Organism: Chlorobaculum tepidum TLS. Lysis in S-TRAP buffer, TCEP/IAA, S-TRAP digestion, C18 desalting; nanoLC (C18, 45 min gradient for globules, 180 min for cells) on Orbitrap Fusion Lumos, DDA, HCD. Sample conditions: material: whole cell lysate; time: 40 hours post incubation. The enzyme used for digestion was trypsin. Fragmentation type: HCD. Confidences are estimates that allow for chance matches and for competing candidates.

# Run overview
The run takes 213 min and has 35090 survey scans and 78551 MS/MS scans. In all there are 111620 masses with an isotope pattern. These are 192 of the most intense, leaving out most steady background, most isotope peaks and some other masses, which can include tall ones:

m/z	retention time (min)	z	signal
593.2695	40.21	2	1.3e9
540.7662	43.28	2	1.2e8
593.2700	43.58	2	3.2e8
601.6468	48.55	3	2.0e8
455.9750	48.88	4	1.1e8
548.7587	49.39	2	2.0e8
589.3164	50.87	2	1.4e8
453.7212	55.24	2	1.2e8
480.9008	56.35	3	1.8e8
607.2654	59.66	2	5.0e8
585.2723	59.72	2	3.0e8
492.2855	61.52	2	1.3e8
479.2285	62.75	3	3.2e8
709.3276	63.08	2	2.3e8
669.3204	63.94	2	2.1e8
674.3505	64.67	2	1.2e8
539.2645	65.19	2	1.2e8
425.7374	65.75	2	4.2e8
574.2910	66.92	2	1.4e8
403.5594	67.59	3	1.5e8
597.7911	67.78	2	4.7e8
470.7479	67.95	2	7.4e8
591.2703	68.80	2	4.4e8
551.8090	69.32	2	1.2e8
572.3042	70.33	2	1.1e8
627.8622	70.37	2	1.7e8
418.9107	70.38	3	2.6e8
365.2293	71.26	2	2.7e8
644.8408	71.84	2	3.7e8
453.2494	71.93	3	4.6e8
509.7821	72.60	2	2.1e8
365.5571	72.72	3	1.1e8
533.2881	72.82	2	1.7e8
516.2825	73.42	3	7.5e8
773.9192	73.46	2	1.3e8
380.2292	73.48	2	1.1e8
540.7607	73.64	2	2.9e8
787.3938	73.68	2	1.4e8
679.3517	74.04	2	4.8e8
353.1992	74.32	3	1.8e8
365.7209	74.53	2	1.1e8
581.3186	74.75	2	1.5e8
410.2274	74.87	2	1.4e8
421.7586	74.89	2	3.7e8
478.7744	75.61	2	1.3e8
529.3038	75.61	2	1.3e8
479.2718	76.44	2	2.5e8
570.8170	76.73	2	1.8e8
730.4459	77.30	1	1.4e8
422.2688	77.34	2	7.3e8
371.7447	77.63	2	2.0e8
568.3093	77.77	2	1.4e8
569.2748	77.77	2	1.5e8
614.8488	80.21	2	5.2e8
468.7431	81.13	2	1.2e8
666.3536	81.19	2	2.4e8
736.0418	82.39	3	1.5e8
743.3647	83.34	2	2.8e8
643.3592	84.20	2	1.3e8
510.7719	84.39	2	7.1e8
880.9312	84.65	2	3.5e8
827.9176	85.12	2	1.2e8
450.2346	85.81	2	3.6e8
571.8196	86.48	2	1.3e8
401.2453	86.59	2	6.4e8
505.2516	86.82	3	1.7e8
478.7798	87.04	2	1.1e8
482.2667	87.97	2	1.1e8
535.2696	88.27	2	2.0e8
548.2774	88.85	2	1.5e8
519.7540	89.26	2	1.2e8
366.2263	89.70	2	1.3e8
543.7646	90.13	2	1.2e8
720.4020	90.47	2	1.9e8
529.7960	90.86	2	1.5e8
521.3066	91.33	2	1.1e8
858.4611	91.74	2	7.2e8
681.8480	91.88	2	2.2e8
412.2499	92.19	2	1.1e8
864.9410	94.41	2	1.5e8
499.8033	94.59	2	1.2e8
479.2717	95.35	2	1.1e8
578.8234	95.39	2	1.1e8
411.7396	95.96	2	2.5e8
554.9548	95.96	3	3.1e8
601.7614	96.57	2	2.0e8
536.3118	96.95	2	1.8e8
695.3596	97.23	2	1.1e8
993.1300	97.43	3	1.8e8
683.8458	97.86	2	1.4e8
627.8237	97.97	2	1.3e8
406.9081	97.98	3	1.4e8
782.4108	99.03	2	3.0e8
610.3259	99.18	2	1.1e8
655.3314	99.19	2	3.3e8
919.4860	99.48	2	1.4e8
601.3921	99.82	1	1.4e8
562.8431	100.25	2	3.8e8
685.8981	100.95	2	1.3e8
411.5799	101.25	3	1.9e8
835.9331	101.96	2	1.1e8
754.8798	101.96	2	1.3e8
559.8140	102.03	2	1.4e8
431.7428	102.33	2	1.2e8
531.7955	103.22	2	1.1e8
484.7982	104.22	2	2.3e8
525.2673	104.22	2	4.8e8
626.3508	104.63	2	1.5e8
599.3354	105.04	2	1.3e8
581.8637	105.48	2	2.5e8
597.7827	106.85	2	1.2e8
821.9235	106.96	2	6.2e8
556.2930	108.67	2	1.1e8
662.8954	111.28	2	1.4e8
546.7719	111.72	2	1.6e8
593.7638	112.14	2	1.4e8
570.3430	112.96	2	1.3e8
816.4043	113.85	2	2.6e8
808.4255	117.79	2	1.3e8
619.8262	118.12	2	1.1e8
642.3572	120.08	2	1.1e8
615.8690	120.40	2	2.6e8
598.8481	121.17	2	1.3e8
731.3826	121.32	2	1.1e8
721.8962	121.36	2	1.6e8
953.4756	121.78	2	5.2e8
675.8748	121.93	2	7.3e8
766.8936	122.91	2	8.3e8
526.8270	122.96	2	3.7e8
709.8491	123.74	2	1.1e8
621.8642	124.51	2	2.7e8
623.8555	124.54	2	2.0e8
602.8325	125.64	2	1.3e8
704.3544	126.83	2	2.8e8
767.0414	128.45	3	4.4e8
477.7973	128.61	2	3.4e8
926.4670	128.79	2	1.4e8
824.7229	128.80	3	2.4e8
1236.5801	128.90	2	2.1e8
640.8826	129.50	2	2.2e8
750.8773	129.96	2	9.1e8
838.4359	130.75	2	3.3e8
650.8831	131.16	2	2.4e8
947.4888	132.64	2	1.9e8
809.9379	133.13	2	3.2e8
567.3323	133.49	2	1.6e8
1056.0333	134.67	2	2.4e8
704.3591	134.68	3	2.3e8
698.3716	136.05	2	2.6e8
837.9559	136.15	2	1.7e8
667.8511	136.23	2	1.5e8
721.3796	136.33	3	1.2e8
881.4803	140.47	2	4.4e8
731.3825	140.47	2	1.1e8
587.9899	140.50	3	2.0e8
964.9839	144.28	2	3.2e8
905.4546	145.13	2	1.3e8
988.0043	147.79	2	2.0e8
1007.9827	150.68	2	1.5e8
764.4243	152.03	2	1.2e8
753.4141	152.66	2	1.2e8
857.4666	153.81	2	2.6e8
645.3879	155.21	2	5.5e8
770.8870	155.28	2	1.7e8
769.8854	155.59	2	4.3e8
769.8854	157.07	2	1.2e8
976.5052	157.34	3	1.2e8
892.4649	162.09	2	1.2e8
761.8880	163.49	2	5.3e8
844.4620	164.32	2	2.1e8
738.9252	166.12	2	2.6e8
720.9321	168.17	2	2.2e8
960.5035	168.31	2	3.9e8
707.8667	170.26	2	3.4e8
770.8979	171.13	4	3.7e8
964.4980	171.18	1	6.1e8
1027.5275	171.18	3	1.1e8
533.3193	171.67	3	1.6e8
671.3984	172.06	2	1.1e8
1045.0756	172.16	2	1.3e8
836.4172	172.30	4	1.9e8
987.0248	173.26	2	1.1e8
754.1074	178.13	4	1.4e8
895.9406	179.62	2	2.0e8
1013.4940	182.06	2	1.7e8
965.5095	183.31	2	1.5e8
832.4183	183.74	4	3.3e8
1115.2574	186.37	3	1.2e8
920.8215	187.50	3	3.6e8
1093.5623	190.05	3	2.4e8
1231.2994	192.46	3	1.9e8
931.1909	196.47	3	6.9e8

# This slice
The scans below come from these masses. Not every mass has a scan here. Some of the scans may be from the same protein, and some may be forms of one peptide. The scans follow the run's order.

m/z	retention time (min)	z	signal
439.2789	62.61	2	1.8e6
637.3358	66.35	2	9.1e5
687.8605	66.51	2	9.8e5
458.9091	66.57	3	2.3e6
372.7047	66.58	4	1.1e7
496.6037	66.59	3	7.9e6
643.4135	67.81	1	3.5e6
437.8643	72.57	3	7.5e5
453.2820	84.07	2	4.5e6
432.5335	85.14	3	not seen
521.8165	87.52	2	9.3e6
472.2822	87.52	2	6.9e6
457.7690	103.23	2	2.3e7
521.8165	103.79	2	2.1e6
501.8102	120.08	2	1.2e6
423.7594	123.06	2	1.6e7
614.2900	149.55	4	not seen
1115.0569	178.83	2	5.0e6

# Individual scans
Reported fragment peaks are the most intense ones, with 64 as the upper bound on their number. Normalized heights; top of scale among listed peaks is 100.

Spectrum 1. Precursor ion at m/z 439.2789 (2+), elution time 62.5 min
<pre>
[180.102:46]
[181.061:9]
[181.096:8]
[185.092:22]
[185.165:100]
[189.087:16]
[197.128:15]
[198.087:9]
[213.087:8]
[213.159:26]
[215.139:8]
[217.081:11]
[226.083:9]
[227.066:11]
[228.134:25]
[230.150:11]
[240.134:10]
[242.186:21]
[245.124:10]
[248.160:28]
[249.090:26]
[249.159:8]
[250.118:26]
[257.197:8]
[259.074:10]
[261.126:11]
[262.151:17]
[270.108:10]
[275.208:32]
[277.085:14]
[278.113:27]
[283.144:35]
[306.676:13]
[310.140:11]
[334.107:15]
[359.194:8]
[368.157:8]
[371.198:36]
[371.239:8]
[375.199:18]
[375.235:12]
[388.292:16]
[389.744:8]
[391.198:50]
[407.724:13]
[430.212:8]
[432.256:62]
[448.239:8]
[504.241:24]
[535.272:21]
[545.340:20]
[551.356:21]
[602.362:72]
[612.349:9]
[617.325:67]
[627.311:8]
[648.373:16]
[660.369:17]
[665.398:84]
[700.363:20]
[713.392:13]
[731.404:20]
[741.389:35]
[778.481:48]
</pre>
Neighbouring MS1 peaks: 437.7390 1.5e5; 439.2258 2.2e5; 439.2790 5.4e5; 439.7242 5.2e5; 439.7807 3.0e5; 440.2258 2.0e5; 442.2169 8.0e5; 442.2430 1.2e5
Ranked matches:
- VLNYLKK (99%)
Labelled peaks: 185.165 (a2+), 665.398 (y5+), 391.198 (int. LNY), 778.481 (y6+), 275.208 (y2+), 213.159 (b2+), 551.356 (y4+), 388.292 (y3+), 648.373 (y5-NH3+), 257.197 (y2-H2O+), 389.744 (y6++)
Looks chimeric with: M(+15.99)EGLGISR, 2+, precursor 439.72. Ions: 262.151 (y2+), 277.085 (b2+), 334.107 (b3+), 375.235 (y3+), 432.256 (y4+), 545.340 (y5+), 602.362 (y6+), 731.404 (y7+)

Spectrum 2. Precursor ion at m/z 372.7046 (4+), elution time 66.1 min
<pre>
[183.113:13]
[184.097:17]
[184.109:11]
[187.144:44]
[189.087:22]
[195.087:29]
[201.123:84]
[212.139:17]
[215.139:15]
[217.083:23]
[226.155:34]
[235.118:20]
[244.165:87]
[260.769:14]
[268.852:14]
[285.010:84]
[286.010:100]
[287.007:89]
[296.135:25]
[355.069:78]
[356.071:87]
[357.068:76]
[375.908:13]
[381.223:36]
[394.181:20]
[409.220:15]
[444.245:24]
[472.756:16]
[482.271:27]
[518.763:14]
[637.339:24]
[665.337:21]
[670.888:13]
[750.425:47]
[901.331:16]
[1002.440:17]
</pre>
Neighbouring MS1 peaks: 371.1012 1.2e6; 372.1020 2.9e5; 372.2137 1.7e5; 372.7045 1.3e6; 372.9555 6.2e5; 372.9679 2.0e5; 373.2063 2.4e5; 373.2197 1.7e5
Ranked matches:
- ITDLTGHLQQHPK (99%)
Labelled peaks: 244.165 (y2+), 750.425 (y6+), 187.144 (a2+), 381.223 (y3+), 226.155 (y2-H2O+), 296.135 (int. TGH), 637.339 (y5+), 444.245 (y7++), 394.181 (int. QQH), 472.756 (y8++), 409.220 (int. LTGH), 215.139 (b2+)

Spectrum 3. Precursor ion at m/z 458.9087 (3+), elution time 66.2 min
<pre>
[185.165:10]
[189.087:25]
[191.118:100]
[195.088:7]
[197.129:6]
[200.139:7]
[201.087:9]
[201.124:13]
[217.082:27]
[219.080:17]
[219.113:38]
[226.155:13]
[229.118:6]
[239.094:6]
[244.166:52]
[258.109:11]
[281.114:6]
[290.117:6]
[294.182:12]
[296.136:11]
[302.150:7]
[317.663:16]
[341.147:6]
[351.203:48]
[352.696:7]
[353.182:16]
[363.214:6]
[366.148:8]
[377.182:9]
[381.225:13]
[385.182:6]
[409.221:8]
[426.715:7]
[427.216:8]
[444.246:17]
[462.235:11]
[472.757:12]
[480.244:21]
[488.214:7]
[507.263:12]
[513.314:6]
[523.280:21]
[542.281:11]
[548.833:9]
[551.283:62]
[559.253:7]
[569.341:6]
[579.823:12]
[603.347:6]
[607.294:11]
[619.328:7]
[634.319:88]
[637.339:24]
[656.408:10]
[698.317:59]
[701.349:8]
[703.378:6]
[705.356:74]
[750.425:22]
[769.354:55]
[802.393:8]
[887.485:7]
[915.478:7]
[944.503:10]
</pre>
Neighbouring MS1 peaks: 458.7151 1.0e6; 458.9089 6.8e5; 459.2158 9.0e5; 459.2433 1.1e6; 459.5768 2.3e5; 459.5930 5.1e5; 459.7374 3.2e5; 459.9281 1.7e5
Compared with scan 2, this peptide measures about 113.09 Da lighter. The two peak together, so the shorter may have broken off the longer in the ion source. Recurring here: scan 2's y2+, y3+, y5+, y6+, y7++ and y8++.
Ranked matches:
- TDLTGHLQQHPK (99%)
Labelled peaks: 191.118 (y3++), 244.166 (y2+), 217.082 (b2+), 189.087 (a2+), 637.339 (y5+), 750.425 (y6+), 523.280 (y9++), 444.246 (y7++), 381.225 (y3+), 226.155 (y2-H2O+), 579.823 (y10++), 472.757 (y8++), 296.136 (int. TGH), 944.503 (y8+), 409.221 (int. LTGH), 887.485 (y7+), 363.214 (y3-H2O+)

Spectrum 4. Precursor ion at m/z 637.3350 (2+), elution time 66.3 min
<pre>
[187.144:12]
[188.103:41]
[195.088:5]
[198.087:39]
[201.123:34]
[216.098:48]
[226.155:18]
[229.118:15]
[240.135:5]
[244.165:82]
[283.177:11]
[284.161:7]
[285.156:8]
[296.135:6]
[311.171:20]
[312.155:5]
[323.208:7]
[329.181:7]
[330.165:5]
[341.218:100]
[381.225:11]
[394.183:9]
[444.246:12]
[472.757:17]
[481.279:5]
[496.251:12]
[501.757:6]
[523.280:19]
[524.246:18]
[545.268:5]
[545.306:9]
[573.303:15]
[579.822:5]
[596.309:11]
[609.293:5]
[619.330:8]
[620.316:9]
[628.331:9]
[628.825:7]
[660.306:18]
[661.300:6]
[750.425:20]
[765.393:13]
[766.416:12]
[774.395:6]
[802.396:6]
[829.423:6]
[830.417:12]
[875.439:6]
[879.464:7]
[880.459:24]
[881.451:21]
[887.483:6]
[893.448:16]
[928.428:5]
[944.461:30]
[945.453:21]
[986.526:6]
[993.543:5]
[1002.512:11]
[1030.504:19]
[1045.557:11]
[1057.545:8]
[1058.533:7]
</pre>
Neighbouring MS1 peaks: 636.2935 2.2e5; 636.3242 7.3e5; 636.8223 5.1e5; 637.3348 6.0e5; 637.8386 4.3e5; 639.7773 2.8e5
Relative to scan 3, this peptide measures about 101.05 Da lighter. Recurring here: scan 3's y2+, y3+, y6+, y7+, y7++, y8++, y9++ and y10++.
Ranked matches:
- DLTGHLQQHPK (99%)
Labelled peaks: 244.165 (y2+), 201.123 (a2+), 750.425 (y6+), 1030.504 (b9+), 523.280 (y9++), 226.155 (y2-H2O+), 524.246 (b5+), 472.757 (y8++), 893.448 (b8+), 229.118 (b2+), 765.393 (b7+), 444.246 (y7++), 496.251 (a5+), 1045.557 (y9+), 381.225 (y3+), 1002.512 (a9+), 628.331 (prec-H2O++), 394.183 (int. QQH), 620.316 (y5-NH3+), 628.825 (prec-NH3++), 875.439 (b8-H2O+), 296.135 (int. TGH), 887.483 (y7+), 330.165 (b3+), 579.822 (y10++), 312.155 (b3-H2O+)

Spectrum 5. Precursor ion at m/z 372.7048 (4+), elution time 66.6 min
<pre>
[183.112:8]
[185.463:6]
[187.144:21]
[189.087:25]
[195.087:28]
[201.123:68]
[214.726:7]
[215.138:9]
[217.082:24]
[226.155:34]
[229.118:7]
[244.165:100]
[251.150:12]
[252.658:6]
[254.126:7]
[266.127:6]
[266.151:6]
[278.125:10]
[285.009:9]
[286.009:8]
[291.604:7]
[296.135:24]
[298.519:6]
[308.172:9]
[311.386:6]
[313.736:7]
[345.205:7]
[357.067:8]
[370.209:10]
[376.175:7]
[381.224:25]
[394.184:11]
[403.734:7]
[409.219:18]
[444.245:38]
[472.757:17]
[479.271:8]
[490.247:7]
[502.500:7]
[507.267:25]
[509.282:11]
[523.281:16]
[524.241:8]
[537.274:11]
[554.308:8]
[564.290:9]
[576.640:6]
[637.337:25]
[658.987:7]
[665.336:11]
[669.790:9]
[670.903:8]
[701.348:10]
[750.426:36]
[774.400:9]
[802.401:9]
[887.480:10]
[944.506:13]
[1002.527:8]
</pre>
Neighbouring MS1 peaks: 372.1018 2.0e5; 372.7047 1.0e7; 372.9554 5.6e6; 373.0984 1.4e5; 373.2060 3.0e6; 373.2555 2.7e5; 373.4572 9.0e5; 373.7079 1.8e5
Same precursor as scan 2. The peaks in common include that scan's b2+, y2+, y3+, y5+, y6+, y7++ and y8++.
Ranked matches:
- ITDLTGHLQQHPK (99%)
Labelled peaks: 244.165 (y2+), 444.245 (y7++), 750.426 (y6+), 226.155 (y2-H2O+), 507.267 (int. HLQQ), 637.337 (y5+), 381.224 (y3+), 296.135 (int. TGH), 187.144 (a2+), 409.219 (int. LTGH), 472.757 (y8++), 523.281 (y9++), 944.506 (y8+), 509.282 (y4+), 394.184 (int. QQH), 887.480 (y7+), 278.125 (int. TGH-H2O), 370.209 (int. LQQ), 215.138 (b2+), 308.172 (int. GHL)

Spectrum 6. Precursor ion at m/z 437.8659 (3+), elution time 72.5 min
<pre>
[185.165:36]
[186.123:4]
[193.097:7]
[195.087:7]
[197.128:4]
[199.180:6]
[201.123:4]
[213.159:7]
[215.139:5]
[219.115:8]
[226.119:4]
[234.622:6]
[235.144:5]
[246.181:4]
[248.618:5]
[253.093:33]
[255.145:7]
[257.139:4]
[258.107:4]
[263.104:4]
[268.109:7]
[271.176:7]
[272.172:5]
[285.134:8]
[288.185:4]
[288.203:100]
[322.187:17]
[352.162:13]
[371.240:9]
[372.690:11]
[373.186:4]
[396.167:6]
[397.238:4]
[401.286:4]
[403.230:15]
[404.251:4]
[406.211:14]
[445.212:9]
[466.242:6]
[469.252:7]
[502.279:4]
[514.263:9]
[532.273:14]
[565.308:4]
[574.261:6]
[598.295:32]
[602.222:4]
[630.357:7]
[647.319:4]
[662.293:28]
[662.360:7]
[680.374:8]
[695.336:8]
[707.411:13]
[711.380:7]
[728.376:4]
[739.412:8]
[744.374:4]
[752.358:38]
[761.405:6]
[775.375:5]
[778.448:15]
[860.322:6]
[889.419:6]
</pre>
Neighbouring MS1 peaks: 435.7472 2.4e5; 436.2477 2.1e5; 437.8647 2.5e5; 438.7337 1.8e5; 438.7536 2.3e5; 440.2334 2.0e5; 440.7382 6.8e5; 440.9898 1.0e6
Ranked matches:
- M(+15.99)QFHGYEDLR (99%)
Labelled peaks: 288.203 (y2+), 752.358 (y6+), 403.230 (y3+), 532.273 (y4+), 514.263 (y4-H2O+), 445.212 (y7++), 695.336 (y5+), 271.176 (y2-NH3+), 574.261 (y9-NH3++), 889.419 (y7+)

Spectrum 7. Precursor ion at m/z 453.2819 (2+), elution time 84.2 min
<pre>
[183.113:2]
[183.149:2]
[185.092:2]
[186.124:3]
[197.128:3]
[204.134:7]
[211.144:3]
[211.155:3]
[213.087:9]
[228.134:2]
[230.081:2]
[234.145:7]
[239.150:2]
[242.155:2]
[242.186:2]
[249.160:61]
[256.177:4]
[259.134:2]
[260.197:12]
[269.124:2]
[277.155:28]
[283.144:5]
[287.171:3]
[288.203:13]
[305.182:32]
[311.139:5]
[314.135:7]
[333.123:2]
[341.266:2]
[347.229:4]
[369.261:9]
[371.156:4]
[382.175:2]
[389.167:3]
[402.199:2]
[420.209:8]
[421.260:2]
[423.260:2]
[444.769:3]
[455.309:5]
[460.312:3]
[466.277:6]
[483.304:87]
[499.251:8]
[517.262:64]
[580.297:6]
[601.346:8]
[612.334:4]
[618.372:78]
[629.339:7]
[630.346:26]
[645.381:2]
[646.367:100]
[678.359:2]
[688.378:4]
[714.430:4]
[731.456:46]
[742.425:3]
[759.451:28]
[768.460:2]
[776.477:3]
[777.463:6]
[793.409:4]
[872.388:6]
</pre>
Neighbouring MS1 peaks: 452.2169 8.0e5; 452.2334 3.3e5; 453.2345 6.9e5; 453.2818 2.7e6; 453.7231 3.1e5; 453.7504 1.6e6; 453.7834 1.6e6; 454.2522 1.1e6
Ranked matches:
- RVLNYLK (99%)
Labelled peaks: 646.367 (b5+), 483.304 (b4+), 618.372 (a5+), 731.456 (a6+), 759.451 (b6+), 260.197 (y2+), 369.261 (b3+), 629.339 (b5-NH3+), 466.277 (b4-NH3+), 455.309 (a4+), 256.177 (b2+), 444.769 (prec-NH3++), 742.425 (b6-NH3+), 341.266 (a3+), 239.150 (b2-NH3+), 242.186 (y2-H2O+), 242.155 (b4++), 423.260 (y3+)

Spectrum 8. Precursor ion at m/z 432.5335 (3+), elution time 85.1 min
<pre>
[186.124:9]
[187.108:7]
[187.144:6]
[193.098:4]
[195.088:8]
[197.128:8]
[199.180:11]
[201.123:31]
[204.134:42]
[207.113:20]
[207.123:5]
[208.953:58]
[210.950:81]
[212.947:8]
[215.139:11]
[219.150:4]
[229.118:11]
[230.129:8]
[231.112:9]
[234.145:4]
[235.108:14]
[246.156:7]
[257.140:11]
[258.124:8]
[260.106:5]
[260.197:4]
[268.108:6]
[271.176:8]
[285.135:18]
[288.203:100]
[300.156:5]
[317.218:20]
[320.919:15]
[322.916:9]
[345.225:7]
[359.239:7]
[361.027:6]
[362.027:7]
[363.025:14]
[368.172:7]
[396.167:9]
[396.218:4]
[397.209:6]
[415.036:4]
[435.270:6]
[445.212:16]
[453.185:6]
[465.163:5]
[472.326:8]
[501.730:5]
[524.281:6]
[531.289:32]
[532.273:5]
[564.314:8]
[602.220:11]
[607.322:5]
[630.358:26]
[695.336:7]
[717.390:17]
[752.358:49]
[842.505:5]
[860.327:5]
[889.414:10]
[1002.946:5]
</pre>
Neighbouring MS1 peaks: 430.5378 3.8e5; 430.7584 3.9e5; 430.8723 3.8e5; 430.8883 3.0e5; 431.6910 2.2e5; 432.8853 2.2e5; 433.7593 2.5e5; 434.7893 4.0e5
Relative to scan 6, this peptide measures about 16.00 Da lighter. Shared peaks include scan 6's y2+, y4+, y5+, y6+, y7+ and y7++.
Ranked matches:
- MQFHGYEDLR (99%)
Labelled peaks: 288.203 (y2+), 752.358 (y6+), 445.212 (y7++), 889.414 (y7+), 271.176 (y2-NH3+), 258.124 (y4-NH3++), 368.172 (y6-NH3++), 695.336 (y5+), 532.273 (y4+), 260.106 (b2+), 465.163 (int. GYED)

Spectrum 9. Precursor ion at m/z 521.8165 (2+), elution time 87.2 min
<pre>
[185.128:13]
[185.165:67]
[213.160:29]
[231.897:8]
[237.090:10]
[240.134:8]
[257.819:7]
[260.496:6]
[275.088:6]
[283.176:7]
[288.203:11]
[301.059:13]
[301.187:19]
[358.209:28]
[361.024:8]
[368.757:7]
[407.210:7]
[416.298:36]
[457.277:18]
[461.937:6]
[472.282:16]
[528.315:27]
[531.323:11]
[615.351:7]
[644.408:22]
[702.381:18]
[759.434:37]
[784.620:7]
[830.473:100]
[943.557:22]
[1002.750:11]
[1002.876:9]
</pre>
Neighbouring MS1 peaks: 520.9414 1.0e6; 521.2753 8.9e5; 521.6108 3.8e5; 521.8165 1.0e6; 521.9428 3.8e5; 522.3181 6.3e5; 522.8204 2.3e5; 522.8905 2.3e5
Ranked matches:
- VLADLDLRK (99%)
Labelled peaks: 830.473 (y7+), 185.165 (a2+), 759.434 (y6+), 416.298 (y3+), 213.160 (b2+), 943.557 (y8+), 644.408 (y5+), 472.282 (y8++), 185.128 (int. LA), 531.323 (y4+)
Looks chimeric with: EKPMYGEVVAVGPGK, 3+, precursor 520.94. Ions: 301.187 (y3+), 358.209 (y4+), 457.277 (y5+), 528.315 (y6+)

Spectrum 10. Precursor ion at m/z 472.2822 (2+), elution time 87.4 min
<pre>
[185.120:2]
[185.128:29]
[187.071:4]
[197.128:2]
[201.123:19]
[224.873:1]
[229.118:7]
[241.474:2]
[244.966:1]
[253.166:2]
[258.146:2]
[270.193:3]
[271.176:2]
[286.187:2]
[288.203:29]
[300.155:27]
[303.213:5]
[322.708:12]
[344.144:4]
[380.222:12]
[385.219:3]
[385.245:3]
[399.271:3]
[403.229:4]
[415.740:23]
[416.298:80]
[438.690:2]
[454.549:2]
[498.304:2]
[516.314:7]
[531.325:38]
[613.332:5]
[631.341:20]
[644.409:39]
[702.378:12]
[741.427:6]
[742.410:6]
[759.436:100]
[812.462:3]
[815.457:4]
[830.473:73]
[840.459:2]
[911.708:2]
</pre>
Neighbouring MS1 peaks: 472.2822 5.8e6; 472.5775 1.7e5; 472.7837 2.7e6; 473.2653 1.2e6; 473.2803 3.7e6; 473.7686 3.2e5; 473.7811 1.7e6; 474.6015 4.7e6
Compared with scan 9, the neutral mass is about 99.07 Da lighter. The two peak together, so the shorter may have broken off the longer in the ion source. Recurring here: scan 9's y3+, y4+, y5+, y6+ and y7+.
Ranked matches:
- LADLDLRK (99%)
Labelled peaks: 759.436 (y6+), 416.298 (y3+), 830.473 (y7+), 644.409 (y5+), 531.325 (y4+), 185.128 (b2+), 300.155 (b3+), 415.740 (y7++), 201.123 (int. DL-CO), 380.222 (y6++), 322.708 (y5++), 229.118 (int. DL), 741.427 (y6-H2O+), 742.410 (y6-NH3+), 303.213 (y2+), 187.071 (int. AD), 344.144 (int. DLD), 812.462 (y7-H2O+), 270.193 (int. LR), 385.219 (int. DLR), 399.271 (y3-NH3+), 286.187 (y2-NH3+), 498.304 (int. LDLR)

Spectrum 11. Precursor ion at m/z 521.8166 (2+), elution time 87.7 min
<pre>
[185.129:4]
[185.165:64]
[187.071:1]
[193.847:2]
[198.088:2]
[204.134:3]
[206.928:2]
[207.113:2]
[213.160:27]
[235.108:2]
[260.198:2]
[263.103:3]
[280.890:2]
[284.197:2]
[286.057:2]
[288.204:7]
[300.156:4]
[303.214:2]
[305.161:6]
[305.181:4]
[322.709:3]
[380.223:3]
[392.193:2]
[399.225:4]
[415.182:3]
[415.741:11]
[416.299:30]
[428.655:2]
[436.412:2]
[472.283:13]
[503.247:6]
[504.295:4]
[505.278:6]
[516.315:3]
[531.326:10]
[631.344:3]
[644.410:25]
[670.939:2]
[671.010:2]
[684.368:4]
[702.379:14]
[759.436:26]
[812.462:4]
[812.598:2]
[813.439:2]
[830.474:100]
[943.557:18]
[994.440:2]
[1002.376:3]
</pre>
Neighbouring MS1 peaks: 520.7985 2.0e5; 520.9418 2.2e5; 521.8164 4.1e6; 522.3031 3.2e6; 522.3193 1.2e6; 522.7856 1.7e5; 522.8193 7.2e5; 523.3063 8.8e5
The same precursor as scan 9. Shared peaks include scan 9's b2+, y3+, y4+, y5+, y6+, y7+, y8+ and y8++.
Ranked matches:
- VLADLDLRK (99%)
Labelled peaks: 830.474 (y7+), 185.165 (a2+), 416.299 (y3+), 213.160 (b2+), 759.436 (y6+), 644.410 (y5+), 943.557 (y8+), 472.283 (y8++), 415.741 (y7++), 531.326 (y4+), 185.129 (int. LA), 399.225 (b4+), 812.462 (y7-H2O+), 300.156 (int. LAD), 380.223 (y6++), 322.709 (y5++), 415.182 (int. ADLD), 303.214 (y2+), 284.197 (b3+), 187.071 (int. AD)

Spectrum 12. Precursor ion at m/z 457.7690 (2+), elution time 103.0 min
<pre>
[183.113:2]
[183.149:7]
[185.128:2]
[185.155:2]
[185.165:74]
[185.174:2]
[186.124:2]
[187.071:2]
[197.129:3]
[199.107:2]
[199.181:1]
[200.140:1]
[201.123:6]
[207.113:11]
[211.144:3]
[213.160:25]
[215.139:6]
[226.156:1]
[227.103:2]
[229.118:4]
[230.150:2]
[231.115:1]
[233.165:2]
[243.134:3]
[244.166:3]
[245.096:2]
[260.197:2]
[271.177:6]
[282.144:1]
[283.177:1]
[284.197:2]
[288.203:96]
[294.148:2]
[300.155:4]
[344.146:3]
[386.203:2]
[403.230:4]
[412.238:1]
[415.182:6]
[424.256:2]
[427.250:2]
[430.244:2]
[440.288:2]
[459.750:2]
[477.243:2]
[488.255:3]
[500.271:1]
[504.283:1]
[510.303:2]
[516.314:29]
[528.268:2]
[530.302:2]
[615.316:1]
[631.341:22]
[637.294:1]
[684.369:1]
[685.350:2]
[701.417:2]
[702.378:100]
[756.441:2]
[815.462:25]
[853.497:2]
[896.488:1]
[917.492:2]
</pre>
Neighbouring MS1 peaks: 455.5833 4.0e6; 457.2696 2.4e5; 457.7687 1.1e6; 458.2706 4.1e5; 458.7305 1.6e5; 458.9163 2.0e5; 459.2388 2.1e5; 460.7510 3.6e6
Against scan 9, this peptide measures about 128.10 Da lighter. Recurring here: scan 9's b2+. Moved by the same mass: scan 9's y3+ to 288.203 (y2+ here), y4+ to 403.230 (y3+ here), y5+ to 516.314 (y4+ here), y6+ to 631.341 (y5+ here), y7+ to 702.378 (y6+ here).
Ranked matches:
- VLADLDLR (99%)
Labelled peaks: 702.378 (y6+), 288.203 (y2+), 185.165 (a2+), 516.314 (y4+), 815.462 (y7+), 213.160 (b2+), 631.341 (y5+), 415.182 (int. ADLD), 271.177 (y2-NH3+), 201.123 (int. DL-CO), 403.230 (y3+), 300.155 (int. LAD), 229.118 (int. DL), 344.146 (int. DLD), 386.203 (y3-NH3+), 185.128 (int. LA), 685.350 (y6-NH3+), 284.197 (b3+), 187.071 (int. AD), 684.369 (y6-H2O+)

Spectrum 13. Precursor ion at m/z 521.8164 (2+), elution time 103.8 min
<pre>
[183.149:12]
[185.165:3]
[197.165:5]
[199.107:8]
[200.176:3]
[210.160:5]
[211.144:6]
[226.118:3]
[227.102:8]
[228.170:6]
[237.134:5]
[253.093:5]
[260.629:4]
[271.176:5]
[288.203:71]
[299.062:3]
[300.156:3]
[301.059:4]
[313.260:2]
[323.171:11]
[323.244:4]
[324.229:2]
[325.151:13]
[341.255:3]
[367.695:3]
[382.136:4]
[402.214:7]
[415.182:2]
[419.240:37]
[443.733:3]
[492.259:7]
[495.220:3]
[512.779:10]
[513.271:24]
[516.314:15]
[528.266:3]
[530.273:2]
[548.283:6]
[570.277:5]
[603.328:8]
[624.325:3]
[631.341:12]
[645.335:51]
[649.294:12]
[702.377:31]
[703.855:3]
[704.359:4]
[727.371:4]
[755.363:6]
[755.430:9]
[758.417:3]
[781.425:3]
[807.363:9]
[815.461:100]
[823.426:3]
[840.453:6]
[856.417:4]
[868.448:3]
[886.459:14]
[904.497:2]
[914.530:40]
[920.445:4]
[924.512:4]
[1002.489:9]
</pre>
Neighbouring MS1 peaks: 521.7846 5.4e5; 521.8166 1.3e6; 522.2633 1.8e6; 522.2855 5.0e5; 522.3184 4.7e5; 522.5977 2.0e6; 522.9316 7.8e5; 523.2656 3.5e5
Against scan 12, the neutral mass is about 128.09 Da heavier. Recurring here: scan 12's y2+, y4+, y5+, y6+ and y7+. Moved by the same mass: scan 12's b2+ to 341.255 (b3+ here).
Ranked matches:
- KVLADLDLR (99%)
Labelled peaks: 815.461 (y7+), 288.203 (y2+), 914.530 (y8+), 702.377 (y6+), 516.314 (y4+), 631.341 (y5+), 755.430 (b7+), 228.170 (b2+), 211.144 (b2-NH3+), 210.160 (b2-H2O+), 271.176 (y2-NH3+), 323.244 (b3-H2O+), 200.176 (a2+), 300.156 (int. LAD), 341.255 (b3+), 415.182 (int. ADLD), 324.229 (b3-NH3+), 313.260 (a3+)
Looks chimeric with: TGPAVHDEIPEPFR, 3+, precursor 522.26. Ions: 419.240 (y3+), 548.283 (y4+), 645.335 (y5+), 758.417 (y6+), 807.363 (b8+), 920.445 (b9+), 1002.489 (y8+)

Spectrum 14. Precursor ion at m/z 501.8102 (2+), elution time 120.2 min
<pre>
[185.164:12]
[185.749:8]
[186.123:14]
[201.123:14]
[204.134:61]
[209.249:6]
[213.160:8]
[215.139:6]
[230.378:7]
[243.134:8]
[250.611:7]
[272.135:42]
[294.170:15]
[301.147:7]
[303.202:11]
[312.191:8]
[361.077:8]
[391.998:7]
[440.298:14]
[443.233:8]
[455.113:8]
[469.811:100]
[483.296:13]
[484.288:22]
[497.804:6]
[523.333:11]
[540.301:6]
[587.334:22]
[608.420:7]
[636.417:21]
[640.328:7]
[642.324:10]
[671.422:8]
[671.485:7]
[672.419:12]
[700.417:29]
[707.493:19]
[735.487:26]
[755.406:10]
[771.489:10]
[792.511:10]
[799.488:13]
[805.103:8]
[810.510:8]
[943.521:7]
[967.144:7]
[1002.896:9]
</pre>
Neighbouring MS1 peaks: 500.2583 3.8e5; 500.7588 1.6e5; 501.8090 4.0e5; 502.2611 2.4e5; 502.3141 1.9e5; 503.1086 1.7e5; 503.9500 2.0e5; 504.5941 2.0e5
Ranked matches:
- RGLLM(+15.99)LVGK (99%)
Labelled peaks: 469.811 (prec-CH4SO++), 204.134 (y2+), 700.417 (b6+), 735.487 (b7-CH4SO+), 587.334 (b5+), 636.417 (b6-CH4SO+), 294.170 (b5++), 440.298 (b4+), 186.123 (y2-H2O+), 799.488 (b7+), 672.419 (a6+), 523.333 (b5-CH4SO+), 303.202 (y3+), 771.489 (a7+), 792.511 (b8-CH4SO+)

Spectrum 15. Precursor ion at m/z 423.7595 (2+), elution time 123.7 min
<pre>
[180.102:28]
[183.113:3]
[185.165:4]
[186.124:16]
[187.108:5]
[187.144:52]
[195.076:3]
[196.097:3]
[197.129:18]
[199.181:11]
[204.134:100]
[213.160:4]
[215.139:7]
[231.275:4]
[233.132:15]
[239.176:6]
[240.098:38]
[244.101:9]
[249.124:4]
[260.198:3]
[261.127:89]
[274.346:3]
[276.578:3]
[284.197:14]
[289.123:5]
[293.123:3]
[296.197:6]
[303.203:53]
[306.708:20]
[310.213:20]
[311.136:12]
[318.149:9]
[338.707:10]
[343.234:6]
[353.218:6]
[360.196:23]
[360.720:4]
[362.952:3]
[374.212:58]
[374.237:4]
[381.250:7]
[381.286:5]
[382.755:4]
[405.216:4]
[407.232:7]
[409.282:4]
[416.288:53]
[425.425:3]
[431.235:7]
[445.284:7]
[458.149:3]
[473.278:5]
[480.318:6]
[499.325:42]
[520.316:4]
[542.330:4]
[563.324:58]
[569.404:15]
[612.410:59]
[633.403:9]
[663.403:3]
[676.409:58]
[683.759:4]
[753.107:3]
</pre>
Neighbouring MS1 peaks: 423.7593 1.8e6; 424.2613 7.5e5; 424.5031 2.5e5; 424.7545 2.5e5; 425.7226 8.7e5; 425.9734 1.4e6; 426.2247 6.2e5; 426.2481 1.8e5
Compared with scan 14, this peptide measures about 156.10 Da lighter. Shared peaks include that scan's y2+ and y3+. Moved by the same mass: scan 14's b4+ to 284.197 (b3+ here), b5+ to 431.235 (b4+ here).
Ranked matches:
- GLLM(+15.99)LVGK (99%)
Labelled peaks: 204.134 (y2+), 612.410 (y6-CH4SO+), 563.324 (y5+), 676.409 (y6+), 374.212 (int. LLM(+15.99)), 416.288 (y4+), 303.203 (y3+), 499.325 (y5-CH4SO+), 360.196 (int. M(+15.99)LV), 306.708 (y6-CH4SO++), 186.124 (y2-H2O+), 284.197 (b3+), 338.707 (y6++), 431.235 (b4+), 480.318 (b5-CH4SO+), 473.278 (int. LM(+15.99)LV), 187.108 (y2-NH3+)

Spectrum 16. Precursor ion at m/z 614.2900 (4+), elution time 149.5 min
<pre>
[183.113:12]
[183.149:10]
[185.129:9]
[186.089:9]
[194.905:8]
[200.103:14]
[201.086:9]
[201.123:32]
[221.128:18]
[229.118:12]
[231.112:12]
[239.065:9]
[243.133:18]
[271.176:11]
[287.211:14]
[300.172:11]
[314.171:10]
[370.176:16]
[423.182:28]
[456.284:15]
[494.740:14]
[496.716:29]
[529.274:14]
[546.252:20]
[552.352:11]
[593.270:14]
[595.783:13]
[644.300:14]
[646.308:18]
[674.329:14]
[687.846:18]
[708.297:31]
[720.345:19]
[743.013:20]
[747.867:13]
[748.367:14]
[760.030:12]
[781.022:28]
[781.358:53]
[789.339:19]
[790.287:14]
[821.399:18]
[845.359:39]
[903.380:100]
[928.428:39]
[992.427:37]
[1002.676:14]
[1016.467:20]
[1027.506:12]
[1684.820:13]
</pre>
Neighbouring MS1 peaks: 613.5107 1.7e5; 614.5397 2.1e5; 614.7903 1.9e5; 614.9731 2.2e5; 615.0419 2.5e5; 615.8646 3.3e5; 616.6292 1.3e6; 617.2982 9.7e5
Ranked matches:
- IDSSRDDNIFTVVFHDEAM(+15.99)AR (99%)
Labelled peaks: 903.380 (b8+), 781.358 (y7-CH4SO+), 845.359 (y7+), 928.428 (y8-CH4SO+), 992.427 (y8+), 201.123 (a2+), 708.297 (y6+), 496.716 (y8++), 423.182 (y7++), 781.022 (y20+++), 546.252 (y9++), 1016.467 (b9+), 789.339 (b7+), 646.308 (y11++), 644.300 (y6-CH4SO+), 529.274 (y5-CH4SO+), 593.270 (y5+), 595.783 (y10++), 229.118 (b2+), 201.086 (int. EA)

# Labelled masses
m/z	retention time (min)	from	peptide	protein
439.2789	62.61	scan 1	VLNYLKK	rpsO
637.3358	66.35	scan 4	DLTGHLQQHPK	rpsO
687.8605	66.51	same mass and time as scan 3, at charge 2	TDLTGHLQQHPK	rpsO
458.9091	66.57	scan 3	TDLTGHLQQHPK	rpsO
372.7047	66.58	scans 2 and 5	ITDLTGHLQQHPK	rpsO
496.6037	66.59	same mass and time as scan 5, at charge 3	ITDLTGHLQQHPK	rpsO
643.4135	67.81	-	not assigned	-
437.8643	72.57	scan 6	M(+15.99)QFHGYEDLR	gatA
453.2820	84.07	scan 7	RVLNYLK	rpsO
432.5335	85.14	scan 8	MQFHGYEDLR	gatA
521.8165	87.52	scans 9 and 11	VLADLDLRK	rpsO
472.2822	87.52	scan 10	LADLDLRK	rpsO
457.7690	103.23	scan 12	VLADLDLR	rpsO
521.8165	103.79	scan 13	KVLADLDLR	rpsO
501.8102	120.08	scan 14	RGLLM(+15.99)LVGK	rpsO
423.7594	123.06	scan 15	GLLM(+15.99)LVGK	rpsO
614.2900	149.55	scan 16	IDSSRDDNIFTVVFHDEAM(+15.99)AR	gatA
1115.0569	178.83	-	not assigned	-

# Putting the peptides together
- Scans 1, 2, 3, 4, 5, 7, 9, 10, 11, 12, 13, 14 and 15: 11 peptides of Small ribosomal subunit protein uS15 (rpsO, Q8KFS7). These scans cover residues 36-48, 54-62, 65-72 and 80-89 of its 89 residues.
- Scans 6, 8 and 16: 2 peptides of Glutamyl-tRNA(Gln) amidotransferase subunit A (gatA, Q8KFQ4). These scans cover residues 1-10 and 31-51 of its 481 residues.